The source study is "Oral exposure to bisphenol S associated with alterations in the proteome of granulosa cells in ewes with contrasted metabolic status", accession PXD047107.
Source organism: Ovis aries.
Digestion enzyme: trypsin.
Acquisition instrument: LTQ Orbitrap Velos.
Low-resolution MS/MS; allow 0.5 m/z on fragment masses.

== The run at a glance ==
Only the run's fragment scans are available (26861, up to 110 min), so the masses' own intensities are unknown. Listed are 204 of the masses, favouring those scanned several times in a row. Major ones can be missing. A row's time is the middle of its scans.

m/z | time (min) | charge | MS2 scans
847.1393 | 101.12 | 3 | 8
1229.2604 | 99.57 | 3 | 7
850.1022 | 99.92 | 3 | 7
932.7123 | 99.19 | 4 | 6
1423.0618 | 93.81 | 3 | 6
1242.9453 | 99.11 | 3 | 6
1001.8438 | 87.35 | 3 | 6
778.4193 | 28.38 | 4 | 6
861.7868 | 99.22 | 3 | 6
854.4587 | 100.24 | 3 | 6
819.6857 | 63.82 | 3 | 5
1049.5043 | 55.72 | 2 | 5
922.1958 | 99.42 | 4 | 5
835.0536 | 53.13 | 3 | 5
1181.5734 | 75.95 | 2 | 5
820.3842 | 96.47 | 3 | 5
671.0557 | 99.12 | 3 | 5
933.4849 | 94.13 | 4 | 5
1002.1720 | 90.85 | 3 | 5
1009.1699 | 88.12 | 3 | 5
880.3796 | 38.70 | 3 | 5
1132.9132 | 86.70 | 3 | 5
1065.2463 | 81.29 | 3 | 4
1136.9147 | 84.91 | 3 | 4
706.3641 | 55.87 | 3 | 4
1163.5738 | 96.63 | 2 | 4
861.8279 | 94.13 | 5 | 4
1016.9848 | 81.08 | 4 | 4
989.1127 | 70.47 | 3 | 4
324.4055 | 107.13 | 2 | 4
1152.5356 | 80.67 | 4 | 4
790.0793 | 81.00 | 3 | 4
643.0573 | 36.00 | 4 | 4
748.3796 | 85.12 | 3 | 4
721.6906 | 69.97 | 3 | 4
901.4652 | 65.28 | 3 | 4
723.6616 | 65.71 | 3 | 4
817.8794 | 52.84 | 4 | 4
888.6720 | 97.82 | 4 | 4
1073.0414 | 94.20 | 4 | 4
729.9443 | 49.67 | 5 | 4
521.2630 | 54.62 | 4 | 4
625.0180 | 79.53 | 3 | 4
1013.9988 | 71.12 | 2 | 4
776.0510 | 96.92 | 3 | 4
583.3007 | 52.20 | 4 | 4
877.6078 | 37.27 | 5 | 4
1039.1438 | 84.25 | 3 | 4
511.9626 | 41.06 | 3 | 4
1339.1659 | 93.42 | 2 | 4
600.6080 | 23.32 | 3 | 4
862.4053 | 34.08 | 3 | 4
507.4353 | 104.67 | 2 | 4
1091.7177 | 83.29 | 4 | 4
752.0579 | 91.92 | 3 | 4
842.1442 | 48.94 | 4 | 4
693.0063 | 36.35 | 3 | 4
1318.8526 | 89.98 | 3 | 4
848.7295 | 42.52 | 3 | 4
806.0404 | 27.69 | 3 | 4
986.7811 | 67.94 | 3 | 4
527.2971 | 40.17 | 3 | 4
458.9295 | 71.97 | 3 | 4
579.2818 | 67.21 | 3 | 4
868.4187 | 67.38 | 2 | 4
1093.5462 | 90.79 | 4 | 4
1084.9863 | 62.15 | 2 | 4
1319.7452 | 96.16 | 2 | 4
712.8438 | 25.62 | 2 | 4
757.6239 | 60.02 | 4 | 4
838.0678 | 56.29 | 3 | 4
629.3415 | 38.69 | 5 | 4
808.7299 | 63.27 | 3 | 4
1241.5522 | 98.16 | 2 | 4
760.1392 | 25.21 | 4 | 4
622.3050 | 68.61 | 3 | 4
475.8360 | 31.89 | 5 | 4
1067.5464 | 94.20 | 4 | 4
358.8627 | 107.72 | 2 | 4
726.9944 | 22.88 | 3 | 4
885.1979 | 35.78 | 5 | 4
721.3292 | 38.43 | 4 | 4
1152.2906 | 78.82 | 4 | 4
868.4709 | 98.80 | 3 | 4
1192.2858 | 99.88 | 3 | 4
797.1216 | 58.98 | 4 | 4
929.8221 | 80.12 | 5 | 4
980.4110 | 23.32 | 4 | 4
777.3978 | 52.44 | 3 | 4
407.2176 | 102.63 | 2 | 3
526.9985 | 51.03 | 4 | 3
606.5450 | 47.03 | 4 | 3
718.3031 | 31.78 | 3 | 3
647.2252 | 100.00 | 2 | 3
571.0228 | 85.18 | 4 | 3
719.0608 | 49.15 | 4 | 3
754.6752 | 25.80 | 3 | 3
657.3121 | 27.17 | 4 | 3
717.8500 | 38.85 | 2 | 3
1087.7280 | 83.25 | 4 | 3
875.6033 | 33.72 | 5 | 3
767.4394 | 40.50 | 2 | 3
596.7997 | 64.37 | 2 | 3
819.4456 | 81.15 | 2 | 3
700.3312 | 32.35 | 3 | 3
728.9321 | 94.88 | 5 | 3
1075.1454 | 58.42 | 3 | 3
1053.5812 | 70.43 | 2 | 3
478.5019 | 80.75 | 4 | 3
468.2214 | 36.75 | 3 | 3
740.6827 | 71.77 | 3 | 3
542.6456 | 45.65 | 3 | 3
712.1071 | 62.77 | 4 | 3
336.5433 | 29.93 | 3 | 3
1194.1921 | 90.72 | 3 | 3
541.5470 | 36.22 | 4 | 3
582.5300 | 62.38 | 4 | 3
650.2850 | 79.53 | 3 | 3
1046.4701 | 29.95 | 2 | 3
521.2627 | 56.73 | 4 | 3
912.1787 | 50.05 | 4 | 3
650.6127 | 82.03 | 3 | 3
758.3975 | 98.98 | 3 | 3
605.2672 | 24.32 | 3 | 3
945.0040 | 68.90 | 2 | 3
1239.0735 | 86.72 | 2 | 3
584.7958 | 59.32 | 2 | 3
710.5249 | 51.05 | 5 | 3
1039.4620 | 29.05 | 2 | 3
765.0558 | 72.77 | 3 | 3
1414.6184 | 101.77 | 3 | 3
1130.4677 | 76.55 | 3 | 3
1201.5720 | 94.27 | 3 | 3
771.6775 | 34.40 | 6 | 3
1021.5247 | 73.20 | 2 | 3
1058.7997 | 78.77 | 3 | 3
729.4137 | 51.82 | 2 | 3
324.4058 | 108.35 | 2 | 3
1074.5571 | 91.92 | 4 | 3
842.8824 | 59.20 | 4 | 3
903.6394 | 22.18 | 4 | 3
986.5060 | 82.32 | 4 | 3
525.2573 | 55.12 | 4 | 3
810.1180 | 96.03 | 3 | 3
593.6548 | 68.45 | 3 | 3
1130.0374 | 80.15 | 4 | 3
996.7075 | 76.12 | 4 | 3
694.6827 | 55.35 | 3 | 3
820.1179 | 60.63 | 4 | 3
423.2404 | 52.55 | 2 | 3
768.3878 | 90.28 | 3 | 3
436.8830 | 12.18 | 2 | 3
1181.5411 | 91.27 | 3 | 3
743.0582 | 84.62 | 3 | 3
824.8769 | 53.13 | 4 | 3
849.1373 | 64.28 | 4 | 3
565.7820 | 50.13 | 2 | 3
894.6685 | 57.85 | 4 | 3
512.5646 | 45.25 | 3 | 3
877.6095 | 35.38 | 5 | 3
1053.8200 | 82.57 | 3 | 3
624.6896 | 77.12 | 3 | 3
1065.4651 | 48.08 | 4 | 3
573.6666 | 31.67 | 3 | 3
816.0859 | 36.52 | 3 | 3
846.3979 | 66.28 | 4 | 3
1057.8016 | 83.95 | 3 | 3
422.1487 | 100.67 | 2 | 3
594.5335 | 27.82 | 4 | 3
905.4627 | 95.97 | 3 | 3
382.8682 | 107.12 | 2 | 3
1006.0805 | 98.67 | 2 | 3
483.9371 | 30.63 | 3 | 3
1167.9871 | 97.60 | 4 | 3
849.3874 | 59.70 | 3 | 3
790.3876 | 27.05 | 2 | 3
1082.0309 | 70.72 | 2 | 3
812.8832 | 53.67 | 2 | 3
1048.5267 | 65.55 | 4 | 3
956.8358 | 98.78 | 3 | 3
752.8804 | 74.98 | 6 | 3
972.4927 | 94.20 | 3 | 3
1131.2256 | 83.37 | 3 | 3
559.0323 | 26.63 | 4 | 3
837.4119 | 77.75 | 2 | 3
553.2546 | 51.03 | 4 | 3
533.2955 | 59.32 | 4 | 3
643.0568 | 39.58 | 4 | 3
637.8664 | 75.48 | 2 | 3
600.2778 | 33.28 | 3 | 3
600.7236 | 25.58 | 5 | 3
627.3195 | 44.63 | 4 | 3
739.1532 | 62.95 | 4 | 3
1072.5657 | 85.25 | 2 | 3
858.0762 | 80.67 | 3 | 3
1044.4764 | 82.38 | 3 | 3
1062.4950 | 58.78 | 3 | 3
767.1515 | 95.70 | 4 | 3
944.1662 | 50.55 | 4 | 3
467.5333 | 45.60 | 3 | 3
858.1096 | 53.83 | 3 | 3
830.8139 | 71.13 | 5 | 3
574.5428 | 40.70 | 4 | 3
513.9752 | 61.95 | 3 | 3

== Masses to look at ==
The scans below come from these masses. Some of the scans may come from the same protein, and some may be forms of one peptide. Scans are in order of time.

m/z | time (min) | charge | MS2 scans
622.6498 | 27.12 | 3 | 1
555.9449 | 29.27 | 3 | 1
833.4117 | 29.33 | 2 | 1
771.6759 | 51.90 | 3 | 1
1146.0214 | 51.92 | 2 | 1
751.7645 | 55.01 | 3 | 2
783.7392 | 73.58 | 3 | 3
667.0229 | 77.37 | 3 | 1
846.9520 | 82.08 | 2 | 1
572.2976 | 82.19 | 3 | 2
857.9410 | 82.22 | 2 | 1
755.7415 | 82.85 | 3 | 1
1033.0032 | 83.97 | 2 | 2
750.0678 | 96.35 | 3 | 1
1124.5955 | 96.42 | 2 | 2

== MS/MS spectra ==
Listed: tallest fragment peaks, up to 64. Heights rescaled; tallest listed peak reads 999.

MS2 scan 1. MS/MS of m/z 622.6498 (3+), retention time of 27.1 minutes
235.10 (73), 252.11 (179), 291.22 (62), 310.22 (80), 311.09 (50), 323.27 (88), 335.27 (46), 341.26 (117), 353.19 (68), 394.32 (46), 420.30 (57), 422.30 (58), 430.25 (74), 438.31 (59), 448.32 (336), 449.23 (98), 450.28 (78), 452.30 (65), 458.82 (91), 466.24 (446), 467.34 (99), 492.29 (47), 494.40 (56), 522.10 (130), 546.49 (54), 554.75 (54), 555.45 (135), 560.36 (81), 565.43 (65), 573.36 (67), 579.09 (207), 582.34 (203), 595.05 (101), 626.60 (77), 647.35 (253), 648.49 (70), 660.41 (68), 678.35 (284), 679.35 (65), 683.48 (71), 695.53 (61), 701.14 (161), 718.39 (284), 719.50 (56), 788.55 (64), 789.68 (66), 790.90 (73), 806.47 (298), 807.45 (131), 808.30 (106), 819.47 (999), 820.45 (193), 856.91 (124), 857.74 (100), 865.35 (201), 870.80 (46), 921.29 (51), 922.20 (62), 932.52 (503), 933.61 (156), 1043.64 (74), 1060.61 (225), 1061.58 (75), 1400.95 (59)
Putative peptide: HNTIPDKQITASSYYK
Confidence: almost certain, 99%
Peaks accounted for: y7 819.47, y8 932.52, b4 466.24, b4-H2O 448.32, b7 806.47, y6 718.39, b6 678.35, y5 647.35, y9 1060.61, y15^2+ 865.35, y7 M+1 820.45, b2 252.11, y12^2+ 701.14, y8 M+1 933.61, b7 M+1 807.45, y10^2+ 595.05, b4 M+1 467.34, b8-H2O^2+ 458.82, y4 560.36, y2 310.22, y9 M+1 1061.58, b2-NH3 235.10, y5 M+1 648.49, b6-H2O 660.41, b3 353.19, b6 M+1 679.35, a4 438.31, y6 M+1 719.50, b3-H2O 335.27

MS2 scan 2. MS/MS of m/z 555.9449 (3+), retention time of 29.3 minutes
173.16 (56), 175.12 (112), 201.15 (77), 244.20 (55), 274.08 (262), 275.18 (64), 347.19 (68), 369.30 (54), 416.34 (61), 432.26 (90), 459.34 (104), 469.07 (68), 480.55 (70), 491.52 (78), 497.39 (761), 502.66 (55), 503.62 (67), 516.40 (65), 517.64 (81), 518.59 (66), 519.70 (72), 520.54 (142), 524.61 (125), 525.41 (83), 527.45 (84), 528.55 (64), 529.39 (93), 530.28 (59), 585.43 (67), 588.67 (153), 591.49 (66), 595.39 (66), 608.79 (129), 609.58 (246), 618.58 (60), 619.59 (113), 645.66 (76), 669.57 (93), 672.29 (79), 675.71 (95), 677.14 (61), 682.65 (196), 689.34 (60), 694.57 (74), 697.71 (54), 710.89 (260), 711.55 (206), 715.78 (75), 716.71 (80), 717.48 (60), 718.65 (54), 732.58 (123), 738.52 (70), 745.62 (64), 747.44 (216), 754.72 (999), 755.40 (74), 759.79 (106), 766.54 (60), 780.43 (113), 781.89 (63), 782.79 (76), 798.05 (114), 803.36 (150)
Putative peptide: ASSGFNAAEDAQTLRK
Confidence: almost certain, 99%
Peaks accounted for: y14^2+ 754.72, y14-H2O^3+ 497.39, y13^2+ 710.89, y12^2+ or b14^2+ 682.65, y11^2+ 608.79, y15^2+ 798.05, b5-H2O 432.26, y9^2+ 516.40

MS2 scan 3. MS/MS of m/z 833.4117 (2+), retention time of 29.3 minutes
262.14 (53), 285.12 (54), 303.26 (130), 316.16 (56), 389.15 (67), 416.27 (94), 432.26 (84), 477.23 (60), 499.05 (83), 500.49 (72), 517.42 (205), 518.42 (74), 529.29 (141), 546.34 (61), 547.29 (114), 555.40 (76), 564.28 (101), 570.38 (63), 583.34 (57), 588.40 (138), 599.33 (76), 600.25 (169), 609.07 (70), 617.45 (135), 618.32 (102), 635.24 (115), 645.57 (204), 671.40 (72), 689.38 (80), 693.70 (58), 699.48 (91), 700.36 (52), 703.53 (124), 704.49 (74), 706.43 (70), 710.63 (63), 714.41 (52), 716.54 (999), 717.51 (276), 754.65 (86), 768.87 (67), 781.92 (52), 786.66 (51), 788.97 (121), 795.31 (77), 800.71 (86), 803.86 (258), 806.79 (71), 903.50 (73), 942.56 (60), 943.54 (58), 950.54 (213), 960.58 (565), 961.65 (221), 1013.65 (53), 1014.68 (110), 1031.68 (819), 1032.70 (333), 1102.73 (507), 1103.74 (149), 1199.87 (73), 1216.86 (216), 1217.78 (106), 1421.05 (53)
Putative peptide: ASSGFNAAEDAQTLRK
Confidence: almost certain, 99%
Peaks accounted for: y6 716.54, y9 1031.68, y8 960.58, y10 1102.73, y9 M+1 1032.70, y6 M+1 717.51, y8 M+1 961.65, y11 1216.86, b10 950.54, y4 517.42, y5 645.57, y10 M+1 1103.74, b7-H2O 617.45, b4 or y2 303.26, y15-H2O^2+ 788.97, b6-NH3 547.29, y9-NH3 1014.68, y11 M+1 1217.78, b6 564.28, y6-NH3 699.48, y14^2+ 754.65, b5-H2O 432.26, b8-NH3 689.38, y4 M+1 518.42, y11-NH3 1199.87, y4-NH3 500.49, b8 706.43, y11^2+ 609.07, b6-H2O 546.34, y8-H2O 942.56, b4-H2O 285.12, y9-H2O 1013.65, y6-NH3 M+1 700.36

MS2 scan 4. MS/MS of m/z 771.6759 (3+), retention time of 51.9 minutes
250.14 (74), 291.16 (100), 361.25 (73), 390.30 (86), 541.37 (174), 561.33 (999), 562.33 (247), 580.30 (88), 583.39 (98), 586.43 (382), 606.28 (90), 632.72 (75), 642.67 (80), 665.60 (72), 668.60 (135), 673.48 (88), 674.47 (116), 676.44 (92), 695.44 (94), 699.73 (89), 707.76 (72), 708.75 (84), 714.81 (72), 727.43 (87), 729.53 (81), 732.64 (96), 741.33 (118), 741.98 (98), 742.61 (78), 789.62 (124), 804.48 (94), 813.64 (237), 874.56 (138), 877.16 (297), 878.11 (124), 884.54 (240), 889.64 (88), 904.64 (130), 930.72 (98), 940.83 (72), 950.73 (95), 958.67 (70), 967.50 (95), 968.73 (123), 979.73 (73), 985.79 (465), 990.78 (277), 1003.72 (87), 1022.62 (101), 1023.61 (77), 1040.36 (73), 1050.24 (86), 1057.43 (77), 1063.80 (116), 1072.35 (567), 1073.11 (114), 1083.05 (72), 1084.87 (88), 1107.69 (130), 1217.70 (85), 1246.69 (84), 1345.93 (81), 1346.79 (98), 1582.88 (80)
Putative peptide: VAYSDDGVTWTEYKDPETSK plus a sodium ion in place of a proton (+21.982 Da), site not determined
Confidence: highly likely, 90%
Peaks accounted for: y5 561.33, y18^2+ 1072.35, y15^3+ 586.43, b15^2+ 877.16, y17^2+ 990.78, y5 M+1 562.33, y19^2+ 1107.69, y8 967.50, y7 804.48, y6 676.44, b11 1217.70, b18^2+ 1040.36

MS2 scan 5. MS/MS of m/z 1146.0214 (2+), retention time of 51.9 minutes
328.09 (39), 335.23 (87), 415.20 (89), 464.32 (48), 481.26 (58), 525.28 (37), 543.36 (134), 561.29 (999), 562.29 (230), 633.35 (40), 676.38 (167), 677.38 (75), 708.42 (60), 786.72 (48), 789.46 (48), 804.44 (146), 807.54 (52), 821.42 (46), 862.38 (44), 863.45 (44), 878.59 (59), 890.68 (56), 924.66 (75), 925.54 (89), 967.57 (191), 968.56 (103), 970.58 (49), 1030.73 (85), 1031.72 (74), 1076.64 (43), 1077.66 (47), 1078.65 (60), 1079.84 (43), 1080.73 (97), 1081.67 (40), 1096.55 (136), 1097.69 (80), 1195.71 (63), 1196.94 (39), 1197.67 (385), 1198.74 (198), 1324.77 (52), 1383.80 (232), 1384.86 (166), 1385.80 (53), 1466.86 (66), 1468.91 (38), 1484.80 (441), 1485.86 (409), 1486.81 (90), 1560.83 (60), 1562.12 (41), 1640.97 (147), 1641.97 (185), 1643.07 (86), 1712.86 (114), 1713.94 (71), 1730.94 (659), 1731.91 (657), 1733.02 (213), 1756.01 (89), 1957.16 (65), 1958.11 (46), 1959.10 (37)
Relative to scan 4, this peptide measures about 21.98 Da lighter. Recurring here: scan 4's y5, y6, y7 and y8. Shifted by that mass: scan 4's b11 to 1195.71.
Putative peptide: VAYSDDGVTWTEYKDPETSK
Confidence: almost certain, 99%
Peaks accounted for: y5 561.29, b15 1730.94, b15 M+1 1731.91, y12 1484.80, y12 M+1 1485.86, y10 1197.67, y11 1383.80, y5 M+1 562.29, y10 M+1 1198.74, y8 967.57, y14 M+1 1641.97, y6 676.38, y11 M+1 1384.86, y14 1640.97, y7 804.44, y9 1096.55, y5-H2O 543.36, b15-H2O 1712.86, y8 M+1 968.56, y15 1756.01, y3 335.23, y9 M+1 1097.69, y6 M+1 677.38, y12-H2O 1466.86, b17 1957.16, b11 1195.71, y9-H2O 1078.65, b7 708.42, y15^2+ 878.59, b9-H2O 890.68, b12 1324.77, b8 807.54, b8-H2O 789.46, y4 464.32, y9-H2O M+1 1079.84, b10-H2O 1076.64, b6-H2O 633.35

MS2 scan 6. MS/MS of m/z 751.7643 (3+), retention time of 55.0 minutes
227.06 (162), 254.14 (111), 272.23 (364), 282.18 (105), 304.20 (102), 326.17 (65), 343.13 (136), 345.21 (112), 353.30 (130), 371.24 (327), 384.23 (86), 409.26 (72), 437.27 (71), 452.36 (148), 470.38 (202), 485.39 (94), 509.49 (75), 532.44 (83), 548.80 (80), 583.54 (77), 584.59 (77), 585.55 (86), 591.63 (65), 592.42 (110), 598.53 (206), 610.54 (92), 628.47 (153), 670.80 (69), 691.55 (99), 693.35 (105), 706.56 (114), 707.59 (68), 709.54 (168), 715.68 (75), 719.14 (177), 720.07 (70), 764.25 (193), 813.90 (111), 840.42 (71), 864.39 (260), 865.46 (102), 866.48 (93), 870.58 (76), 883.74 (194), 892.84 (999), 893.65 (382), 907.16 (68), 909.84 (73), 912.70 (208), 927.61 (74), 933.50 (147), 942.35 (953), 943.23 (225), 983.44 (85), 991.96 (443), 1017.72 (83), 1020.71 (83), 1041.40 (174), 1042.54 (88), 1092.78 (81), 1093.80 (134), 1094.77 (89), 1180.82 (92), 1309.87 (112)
Putative peptide: TAVVVGTVTDDVRVQEVPKLK
Confidence: almost certain, 99%
Peaks accounted for: y16^2+ 892.84, y17^2+ 942.35, y18^2+ 991.96, b3 272.23, b4 371.24, y15^2+ 864.39, y10^2+ 598.53, b5 470.38, y16-H2O^2+ 883.74, y13^2+ 764.25, y19^2+ 1041.40, b8-H2O 709.54, b7 628.47, b5-H2O 452.36, b4-H2O 353.30, y14^2+ 813.90, b3-H2O 254.14, y4 485.39, y9^2+ 548.80

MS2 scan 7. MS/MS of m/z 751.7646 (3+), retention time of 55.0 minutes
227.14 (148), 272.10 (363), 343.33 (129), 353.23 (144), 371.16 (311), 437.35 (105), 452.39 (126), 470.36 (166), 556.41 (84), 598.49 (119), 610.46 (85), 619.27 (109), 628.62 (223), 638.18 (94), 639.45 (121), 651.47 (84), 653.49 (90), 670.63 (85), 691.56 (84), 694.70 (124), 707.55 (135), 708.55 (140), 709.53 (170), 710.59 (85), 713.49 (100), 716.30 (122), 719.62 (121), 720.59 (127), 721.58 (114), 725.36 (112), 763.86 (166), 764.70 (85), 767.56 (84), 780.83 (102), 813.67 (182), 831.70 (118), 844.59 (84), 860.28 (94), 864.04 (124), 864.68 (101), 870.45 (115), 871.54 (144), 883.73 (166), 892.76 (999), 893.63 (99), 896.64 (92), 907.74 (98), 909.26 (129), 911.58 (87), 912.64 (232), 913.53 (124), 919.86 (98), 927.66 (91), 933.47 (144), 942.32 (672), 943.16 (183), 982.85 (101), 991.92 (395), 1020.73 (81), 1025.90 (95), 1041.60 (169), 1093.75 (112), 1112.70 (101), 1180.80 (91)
The same precursor as scan 6 and at about the same time. Shared peaks include that scan's b5, y10^2+, y13^2+, y14^2+, y15^2+, y16^2+, y17^2+ and y18^2+.
Putative peptide: TAVVVGTVTDDVRVQEVPKLK
Confidence: almost certain, 99%
Peaks accounted for: y16^2+ 892.76, y17^2+ 942.32, y18^2+ 991.92, b3 272.10, b4 371.16, y14^2+ 813.67, y13^2+ 763.86, b5 470.36, b4-H2O 353.23, y15^2+ 864.04, y10^2+ 598.49, y6 or y12^2+ 713.49

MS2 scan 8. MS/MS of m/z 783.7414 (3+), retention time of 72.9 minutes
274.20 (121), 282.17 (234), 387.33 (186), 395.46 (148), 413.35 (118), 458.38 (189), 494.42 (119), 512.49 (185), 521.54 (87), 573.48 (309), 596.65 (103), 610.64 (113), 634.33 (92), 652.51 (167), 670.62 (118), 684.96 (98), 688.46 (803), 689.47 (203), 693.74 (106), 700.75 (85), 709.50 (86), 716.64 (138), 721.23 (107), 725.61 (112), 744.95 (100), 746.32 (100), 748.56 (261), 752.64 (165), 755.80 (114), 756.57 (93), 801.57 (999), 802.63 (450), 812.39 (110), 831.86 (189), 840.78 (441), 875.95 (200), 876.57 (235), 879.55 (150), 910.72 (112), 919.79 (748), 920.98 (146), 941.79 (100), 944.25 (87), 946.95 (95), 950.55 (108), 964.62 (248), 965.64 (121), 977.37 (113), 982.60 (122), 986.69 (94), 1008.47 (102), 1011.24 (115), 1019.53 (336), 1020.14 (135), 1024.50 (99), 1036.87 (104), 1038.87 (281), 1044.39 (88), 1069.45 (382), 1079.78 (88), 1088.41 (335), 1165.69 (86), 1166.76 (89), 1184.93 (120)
Putative peptide: VLVSLSAGGRDESNYLDDALVR
Confidence: almost certain, 99%
Peaks accounted for: y7 801.57, y6 688.46, y17^2+ 919.79, y7 M+1 802.63, y15^2+ 840.78, y20^2+ 1069.45, y19^2+ 1019.53, b21^2+ 1088.41, y5 573.48, b20^2+ 1038.87, y8 964.62, y6 M+1 689.47, y16^2+ 875.95, y4 458.38, y3 387.33, b5 512.49, b7-H2O 652.51, y2 274.20, y8 M+1 965.64, b5-H2O 494.42, b14^2+ 693.74, b12-H2O 1166.76, y10 1165.69, b8-H2O 709.50

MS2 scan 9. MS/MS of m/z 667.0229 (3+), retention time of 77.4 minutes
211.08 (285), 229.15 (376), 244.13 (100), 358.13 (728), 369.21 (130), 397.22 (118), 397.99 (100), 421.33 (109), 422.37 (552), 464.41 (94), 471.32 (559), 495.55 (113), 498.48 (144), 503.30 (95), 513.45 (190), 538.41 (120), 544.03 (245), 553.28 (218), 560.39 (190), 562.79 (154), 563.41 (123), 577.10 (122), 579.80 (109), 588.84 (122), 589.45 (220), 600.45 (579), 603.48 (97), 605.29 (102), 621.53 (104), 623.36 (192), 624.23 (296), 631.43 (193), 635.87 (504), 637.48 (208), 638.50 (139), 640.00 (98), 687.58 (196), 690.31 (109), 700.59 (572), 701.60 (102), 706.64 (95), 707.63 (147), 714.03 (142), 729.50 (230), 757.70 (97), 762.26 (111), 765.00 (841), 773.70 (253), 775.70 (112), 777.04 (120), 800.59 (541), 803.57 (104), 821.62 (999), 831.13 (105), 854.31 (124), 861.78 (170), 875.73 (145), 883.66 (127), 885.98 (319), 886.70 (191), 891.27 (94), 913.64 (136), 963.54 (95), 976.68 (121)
Putative peptide: [Acetyl]-SVELEEALPLTTAEGAAKK
Confidence: almost certain, 99%
Peaks accounted for: y16^2+ 821.62, y15^2+ 765.00, b3 358.13, b5 or y12^2+ 600.45, y14^2+ 700.59, b4 471.32, b7 800.59, y13^2+ 635.87, b2 229.15, y17^2+ 885.98, y11^2+ 544.03, b6 729.50, b8 913.64, y10^2+ 495.55, y8 775.70, y6 603.48

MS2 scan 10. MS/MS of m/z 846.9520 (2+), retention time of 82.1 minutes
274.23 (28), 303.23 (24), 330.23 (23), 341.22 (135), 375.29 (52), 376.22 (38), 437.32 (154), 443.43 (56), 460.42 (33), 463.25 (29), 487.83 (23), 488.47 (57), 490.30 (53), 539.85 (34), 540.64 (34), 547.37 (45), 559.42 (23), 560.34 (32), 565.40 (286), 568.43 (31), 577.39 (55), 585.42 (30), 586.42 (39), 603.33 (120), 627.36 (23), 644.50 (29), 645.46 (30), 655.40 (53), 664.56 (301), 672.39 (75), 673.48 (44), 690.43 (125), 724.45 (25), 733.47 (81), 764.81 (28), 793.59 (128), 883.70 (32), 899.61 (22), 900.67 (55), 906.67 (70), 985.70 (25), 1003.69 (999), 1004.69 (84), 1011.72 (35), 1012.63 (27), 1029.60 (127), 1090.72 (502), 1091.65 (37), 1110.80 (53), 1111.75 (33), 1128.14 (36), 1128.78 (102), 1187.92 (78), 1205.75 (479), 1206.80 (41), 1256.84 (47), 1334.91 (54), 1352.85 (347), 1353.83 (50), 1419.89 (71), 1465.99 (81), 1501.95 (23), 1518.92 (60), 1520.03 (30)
Putative peptide: INLFDSPLEVQYVR
Confidence: almost certain, 99%
Peaks accounted for: y8 1003.69, y9 1090.72, y10 1205.75, y11 1352.85, y5 664.56, y4 565.40, y3 437.32, b3 341.22, y6 793.59, b9 1029.60, b6 690.43, b5 603.33, b10 1128.78, y8 M+1 1004.69, y12^2+ 733.47, y12 1465.99, b6-H2O 672.39, b12 1419.89, y7 906.67, b13 1518.92, b4 488.47, b8 900.67, y11-H2O 1334.91, b10-H2O 1110.80, y11 M+1 1353.83, b11 1256.84, y4-H2O 547.37, y10 M+1 1206.80, b5-NH3 586.42, y9 M+1 1091.65, b9-H2O 1011.72, a4 460.42, b8-NH3 883.70, b5-H2O 585.42, b13 M+1 1520.03, y2 274.23, y8-H2O 985.70, b13-NH3 1501.95

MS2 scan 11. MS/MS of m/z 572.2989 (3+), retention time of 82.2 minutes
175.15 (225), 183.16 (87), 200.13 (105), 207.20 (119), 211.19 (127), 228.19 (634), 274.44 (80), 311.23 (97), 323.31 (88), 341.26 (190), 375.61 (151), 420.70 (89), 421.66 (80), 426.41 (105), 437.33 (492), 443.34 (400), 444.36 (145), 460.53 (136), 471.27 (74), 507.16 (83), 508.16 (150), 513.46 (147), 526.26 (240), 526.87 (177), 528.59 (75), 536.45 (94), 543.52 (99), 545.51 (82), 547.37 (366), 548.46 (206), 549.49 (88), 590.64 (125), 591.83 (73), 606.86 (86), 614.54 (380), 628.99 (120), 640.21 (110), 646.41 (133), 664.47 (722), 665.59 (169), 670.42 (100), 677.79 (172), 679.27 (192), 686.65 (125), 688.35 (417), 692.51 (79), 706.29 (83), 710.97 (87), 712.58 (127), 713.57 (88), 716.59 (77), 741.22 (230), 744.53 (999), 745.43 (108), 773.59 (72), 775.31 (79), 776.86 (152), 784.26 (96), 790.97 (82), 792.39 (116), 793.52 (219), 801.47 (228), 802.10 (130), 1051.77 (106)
Against scan 10, the neutral mass is about 21.99 Da heavier. Shared peaks include that scan's b3, y3, y5 and y6. Shifted by that mass, divided by the ion's charge: scan 10's y12^2+ to 744.53.
Putative peptide: INLFDSPLEVQYVR with a sodium ion in place of a proton (+21.982 Da); the site is not settled
Confidence: highly likely, 90%
Peaks accounted for: y12^2+ 744.53, y5 664.47, b2 228.19, y3 437.33, y10^2+ 614.54, y4-H2O 547.37, b9^2+ 526.26, y13^2+ 801.47, y1 175.15, y6 793.52, b3 341.26, y5 M+1 665.59, y5-H2O 646.41, b12-H2O^2+ or b6 712.58, b2-NH3 211.19, b11^2+ 640.21, a2 200.13, b3-H2O 323.31, b4-NH3 471.27

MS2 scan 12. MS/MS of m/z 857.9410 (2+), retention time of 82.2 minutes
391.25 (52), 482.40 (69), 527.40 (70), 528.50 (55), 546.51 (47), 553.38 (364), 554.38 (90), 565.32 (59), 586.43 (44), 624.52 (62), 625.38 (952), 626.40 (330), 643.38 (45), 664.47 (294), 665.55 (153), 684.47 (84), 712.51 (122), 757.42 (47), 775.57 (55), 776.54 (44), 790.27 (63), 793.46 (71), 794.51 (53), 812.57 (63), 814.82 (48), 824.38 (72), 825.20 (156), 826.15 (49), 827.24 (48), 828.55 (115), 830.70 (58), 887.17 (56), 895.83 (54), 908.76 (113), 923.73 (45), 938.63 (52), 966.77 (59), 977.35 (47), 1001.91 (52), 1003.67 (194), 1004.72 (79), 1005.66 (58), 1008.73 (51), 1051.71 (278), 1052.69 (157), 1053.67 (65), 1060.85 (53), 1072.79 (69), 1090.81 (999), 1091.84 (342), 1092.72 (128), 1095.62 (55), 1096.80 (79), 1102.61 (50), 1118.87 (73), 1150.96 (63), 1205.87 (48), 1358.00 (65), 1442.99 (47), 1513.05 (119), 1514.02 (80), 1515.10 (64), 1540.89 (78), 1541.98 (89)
Putative peptide: no peptide assigned

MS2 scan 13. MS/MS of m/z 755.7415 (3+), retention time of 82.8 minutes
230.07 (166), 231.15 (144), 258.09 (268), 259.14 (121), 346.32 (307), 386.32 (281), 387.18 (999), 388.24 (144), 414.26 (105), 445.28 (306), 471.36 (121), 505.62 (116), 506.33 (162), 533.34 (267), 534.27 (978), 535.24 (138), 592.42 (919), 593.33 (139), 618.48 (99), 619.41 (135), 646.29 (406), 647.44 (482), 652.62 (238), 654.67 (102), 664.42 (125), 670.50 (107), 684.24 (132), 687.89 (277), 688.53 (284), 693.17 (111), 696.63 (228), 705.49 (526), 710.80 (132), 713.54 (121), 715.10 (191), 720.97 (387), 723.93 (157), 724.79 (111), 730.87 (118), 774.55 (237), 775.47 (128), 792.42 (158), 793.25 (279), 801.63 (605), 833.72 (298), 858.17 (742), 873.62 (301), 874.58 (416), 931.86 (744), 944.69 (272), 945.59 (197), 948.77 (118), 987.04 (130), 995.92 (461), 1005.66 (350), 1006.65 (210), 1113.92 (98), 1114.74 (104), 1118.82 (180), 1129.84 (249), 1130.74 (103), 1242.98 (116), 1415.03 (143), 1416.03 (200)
Putative peptide: QFQFIQVAGQLGDKIFVGNR
Confidence: almost certain, 99%
Peaks accounted for: b4-NH3 534.27, y5 592.42, y17^2+ 931.86, y16^2+ 858.17, y15^2+ 801.63, y6 705.49, b5-NH3 647.44, y18^2+ 995.92, b7-NH3 874.58, y9 1005.66, y3 346.32, y4 445.28, b7-H2O 873.62, y7 833.72, b3-H2O 386.32, y13^2+ 687.89, b4-H2O 533.34, y12^2+ 652.62, b6-H2O 774.55, y9 M+1 1006.65, y10 1118.82, b6 792.42, y5 M+1 593.33, b4-NH3 M+1 535.24, b5 664.42, y8 948.77

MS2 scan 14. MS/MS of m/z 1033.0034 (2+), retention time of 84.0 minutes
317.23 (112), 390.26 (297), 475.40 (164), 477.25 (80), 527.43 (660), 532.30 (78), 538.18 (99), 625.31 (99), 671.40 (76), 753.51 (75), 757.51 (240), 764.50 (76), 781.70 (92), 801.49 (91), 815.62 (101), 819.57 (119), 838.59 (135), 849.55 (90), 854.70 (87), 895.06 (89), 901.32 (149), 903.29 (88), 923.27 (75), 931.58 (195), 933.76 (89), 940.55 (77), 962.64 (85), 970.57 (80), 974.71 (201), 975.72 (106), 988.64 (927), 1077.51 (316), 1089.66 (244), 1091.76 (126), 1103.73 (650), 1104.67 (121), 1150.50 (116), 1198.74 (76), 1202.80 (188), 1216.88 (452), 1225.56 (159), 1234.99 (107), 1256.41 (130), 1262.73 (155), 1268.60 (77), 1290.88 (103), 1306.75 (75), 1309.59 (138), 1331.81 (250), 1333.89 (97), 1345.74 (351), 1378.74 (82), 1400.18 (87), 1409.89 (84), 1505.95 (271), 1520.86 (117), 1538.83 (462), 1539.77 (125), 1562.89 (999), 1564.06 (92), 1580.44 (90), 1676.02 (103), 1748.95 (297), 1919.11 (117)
Putative peptide: FELLGC[Carbamidomethyl]ELDGC[Propionamide]TEPLGLK
Confidence: highly likely, 90%
Peaks accounted for: y14 1562.89, y9 988.64, y5 527.43, y10 1103.73, b13 1538.83, y11 1216.88, y12 1345.74, b9 1077.51, b3 390.26, b15 1748.95, y13 1505.95, y7 757.51, y8 931.58, a4 475.40, y15^2+ 838.59, b13 M+1 1539.77, y10 M+1 1104.67, b17 1919.11, b13-H2O 1520.86, y3 317.23, y15 1676.02, y14 M+1 1564.06, b7 849.55, y16^2+ 895.06, b8 962.64, b12 1409.89, y9-H2O 970.57, a5 532.30, y11-H2O 1198.74, y13^2+ 753.51

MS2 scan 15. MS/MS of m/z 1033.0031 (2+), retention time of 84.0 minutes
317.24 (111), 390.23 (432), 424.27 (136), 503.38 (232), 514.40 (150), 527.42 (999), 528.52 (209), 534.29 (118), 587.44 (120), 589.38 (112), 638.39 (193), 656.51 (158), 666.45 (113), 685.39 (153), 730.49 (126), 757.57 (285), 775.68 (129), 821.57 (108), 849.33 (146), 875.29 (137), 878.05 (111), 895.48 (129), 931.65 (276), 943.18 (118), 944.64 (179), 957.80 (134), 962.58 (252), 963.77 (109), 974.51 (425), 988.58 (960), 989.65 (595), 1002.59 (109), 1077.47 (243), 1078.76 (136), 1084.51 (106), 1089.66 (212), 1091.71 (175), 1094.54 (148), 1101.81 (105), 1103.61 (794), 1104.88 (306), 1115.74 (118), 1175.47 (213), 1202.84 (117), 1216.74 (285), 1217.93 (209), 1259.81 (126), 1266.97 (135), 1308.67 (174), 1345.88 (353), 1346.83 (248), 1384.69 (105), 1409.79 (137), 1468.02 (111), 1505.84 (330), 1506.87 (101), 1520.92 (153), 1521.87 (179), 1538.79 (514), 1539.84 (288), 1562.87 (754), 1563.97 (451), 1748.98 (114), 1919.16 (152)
The same precursor as scan 14 and at about the same time. Recurring here: scan 14's y7, y8, y9, y10, y11, y12, y13 and y14.
Putative peptide: FELLGC[Carbamidomethyl]ELDGC[Propionamide]TEPLGLK
Confidence: highly likely, 90%
Peaks accounted for: y5 527.42, y9 988.58, y10 1103.61, y14 1562.87, y9 M+1 989.65, b13 1538.79, y14 M+1 1563.97, b3 390.23, y12 1345.88, y13 1505.84, b13 M+1 1539.84, y7 757.57, y11 1216.74, y8 931.65, b8 962.58, y12 M+1 1346.83, b9 1077.47, b4 503.38, y11 M+1 1217.93, y5 M+1 528.52, b8-H2O 944.64, b11 1308.67, y6 656.51, b12 1409.79, b15 1748.98, y3 317.24, b8 M+1 963.77, a7 821.57, y13 M+1 1506.87

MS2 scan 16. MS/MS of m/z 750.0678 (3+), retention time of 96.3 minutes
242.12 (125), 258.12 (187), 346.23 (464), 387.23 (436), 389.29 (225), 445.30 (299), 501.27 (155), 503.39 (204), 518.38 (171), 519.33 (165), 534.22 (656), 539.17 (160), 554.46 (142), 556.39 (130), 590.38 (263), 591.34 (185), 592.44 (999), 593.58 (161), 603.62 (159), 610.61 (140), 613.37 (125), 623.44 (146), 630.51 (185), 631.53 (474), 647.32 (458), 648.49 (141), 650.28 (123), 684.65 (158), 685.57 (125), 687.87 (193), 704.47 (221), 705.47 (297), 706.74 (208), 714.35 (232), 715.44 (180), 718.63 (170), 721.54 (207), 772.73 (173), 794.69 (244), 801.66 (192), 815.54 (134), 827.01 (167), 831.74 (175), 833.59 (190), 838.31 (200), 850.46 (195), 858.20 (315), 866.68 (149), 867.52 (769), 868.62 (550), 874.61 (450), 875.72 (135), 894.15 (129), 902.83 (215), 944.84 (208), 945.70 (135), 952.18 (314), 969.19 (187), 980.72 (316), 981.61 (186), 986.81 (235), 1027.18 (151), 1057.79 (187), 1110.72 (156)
Relative to scan 13, this peptide measures about 17.02 Da lighter. Shared peaks include that scan's y3, y4, y5, y6, y7, y13^2+, y15^2+ and y16^2+. Shifted by that mass: scan 13's b5 to 647.32.
Putative peptide: [Gln->pyro-Glu]-QFQFIQVAGQLGDKIFVGNR
Confidence: almost certain, 99%
Peaks accounted for: y5 592.44, b4 534.22, y3 346.23, b5 647.32, b7 874.61, b3 387.23, b18^2+ 980.72, y16^2+ 858.20, b17^2+ 952.18, y4 445.30, y6 705.47, b16^2+ 902.83, y9^2+ 503.39, y13^2+ 687.87, y15^2+ 801.66, y7 833.59, b14^2+ 772.73, y5 M+1 593.58, b5 M+1 648.49, b7 M+1 875.72, y7-H2O 815.54, b2-NH3 242.12, b11-H2O^2+ 613.37

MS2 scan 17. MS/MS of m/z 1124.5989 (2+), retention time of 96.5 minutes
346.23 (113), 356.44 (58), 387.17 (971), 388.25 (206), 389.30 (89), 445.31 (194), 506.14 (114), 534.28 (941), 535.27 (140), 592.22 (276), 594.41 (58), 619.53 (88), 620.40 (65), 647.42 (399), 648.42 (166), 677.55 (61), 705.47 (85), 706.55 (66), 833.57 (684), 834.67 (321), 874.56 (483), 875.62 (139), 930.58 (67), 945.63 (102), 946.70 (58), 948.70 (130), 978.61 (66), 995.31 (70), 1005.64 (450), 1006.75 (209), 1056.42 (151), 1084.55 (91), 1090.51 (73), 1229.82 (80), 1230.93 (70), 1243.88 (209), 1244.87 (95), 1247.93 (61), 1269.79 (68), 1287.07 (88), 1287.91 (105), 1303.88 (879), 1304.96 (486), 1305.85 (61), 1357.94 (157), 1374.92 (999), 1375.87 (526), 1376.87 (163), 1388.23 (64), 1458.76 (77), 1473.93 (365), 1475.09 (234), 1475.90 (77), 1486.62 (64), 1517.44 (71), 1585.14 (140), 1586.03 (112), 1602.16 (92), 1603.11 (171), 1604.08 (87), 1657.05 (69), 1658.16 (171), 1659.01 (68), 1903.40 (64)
Same neutral mass as scan 16, in a different charge state and at about the same time. Shared peaks include that scan's b4, b5, b7, y3, y4, y5, y6 and y7.
Putative peptide: [Gln->pyro-Glu]-QFQFIQVAGQLGDKIFVGNR
Confidence: almost certain, 99%
Peaks accounted for: y13 1374.92, b3 387.17, b4 534.28, y12 1303.88, y7 833.57, y13 M+1 1375.87, y12 M+1 1304.96, b7 874.56, y9 1005.64, b5 647.42, y14 1473.93, y7 M+1 834.67, y5 592.22, y14 M+1 1475.09, y9 M+1 1006.75, b11 1243.88, b3 M+1 388.25, y4 445.31, b5 M+1 648.42, b4 M+1 535.27, b7 M+1 875.62, y8 948.70, y3 346.23, b8 945.63, b11 M+1 1244.87, a5 619.53, y6 705.47, y11-NH3 1229.82, y11-NH3 M+1 1230.93, b15 1657.05, y8-H2O 930.58, b8 M+1 946.70

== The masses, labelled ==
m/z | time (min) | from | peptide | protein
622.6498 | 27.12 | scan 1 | HNTIPDKQITASSYYK | Hyaluronan and proteoglycan link protein 3 (A0A835ZXX5)
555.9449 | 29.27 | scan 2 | ASSGFNAAEDAQTLRK | ANXA4
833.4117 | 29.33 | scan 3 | ASSGFNAAEDAQTLRK | ANXA4
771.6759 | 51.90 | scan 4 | VAYSDDGVTWTEYKDPETSK plus a sodium ion in place of a proton (+21.982 Da), site not determined | Hyaluronan and proteoglycan link protein 3 (A0A835ZXX5)
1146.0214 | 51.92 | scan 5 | VAYSDDGVTWTEYKDPETSK | Hyaluronan and proteoglycan link protein 3 (A0A835ZXX5)
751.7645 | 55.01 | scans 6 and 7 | TAVVVGTVTDDVRVQEVPKLK | RPL18
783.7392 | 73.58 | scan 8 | VLVSLSAGGRDESNYLDDALVR | ANXA4
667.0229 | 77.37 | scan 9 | [Acetyl]-SVELEEALPLTTAEGAAKK | Uncharacterized protein (A0A6P3EPM7)
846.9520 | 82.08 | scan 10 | INLFDSPLEVQYVR | Hyaluronan and proteoglycan link protein 3 (A0A835ZXX5)
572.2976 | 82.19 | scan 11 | INLFDSPLEVQYVR and a sodium ion in place of a proton (+21.982 Da), position not fixed by the fragments | Hyaluronan and proteoglycan link protein 3 (A0A835ZXX5)
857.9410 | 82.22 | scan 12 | unknown | -
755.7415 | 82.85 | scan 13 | QFQFIQVAGQLGDKIFVGNR | Hyaluronan and proteoglycan link protein 3 (A0A835ZXX5)
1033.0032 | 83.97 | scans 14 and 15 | FELLGC[Carbamidomethyl]ELDGC[Propionamide]TEPLGLK | Hyaluronan and proteoglycan link protein 3 (A0A835ZXX5)
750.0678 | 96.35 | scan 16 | [Gln->pyro-Glu]-QFQFIQVAGQLGDKIFVGNR | Hyaluronan and proteoglycan link protein 3 (A0A835ZXX5)
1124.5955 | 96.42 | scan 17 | [Gln->pyro-Glu]-QFQFIQVAGQLGDKIFVGNR | Hyaluronan and proteoglycan link protein 3 (A0A835ZXX5)

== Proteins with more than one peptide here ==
- Scans 1, 4, 5, 10, 11, 13, 14, 15, 16 and 17: 5 peptides of Hyaluronan and proteoglycan link protein 3 (JEQ12_007709, A0A835ZXX5). These scans cover residues 210-229, 236-249, 263-296 and 364-383 of its 805 residues.
- Scans 2, 3 and 8: 2 peptides of Annexin A4 (ANXA4, A0AC11B1F6). These scans cover residues 24-39 and 165-186 of its 333 residues.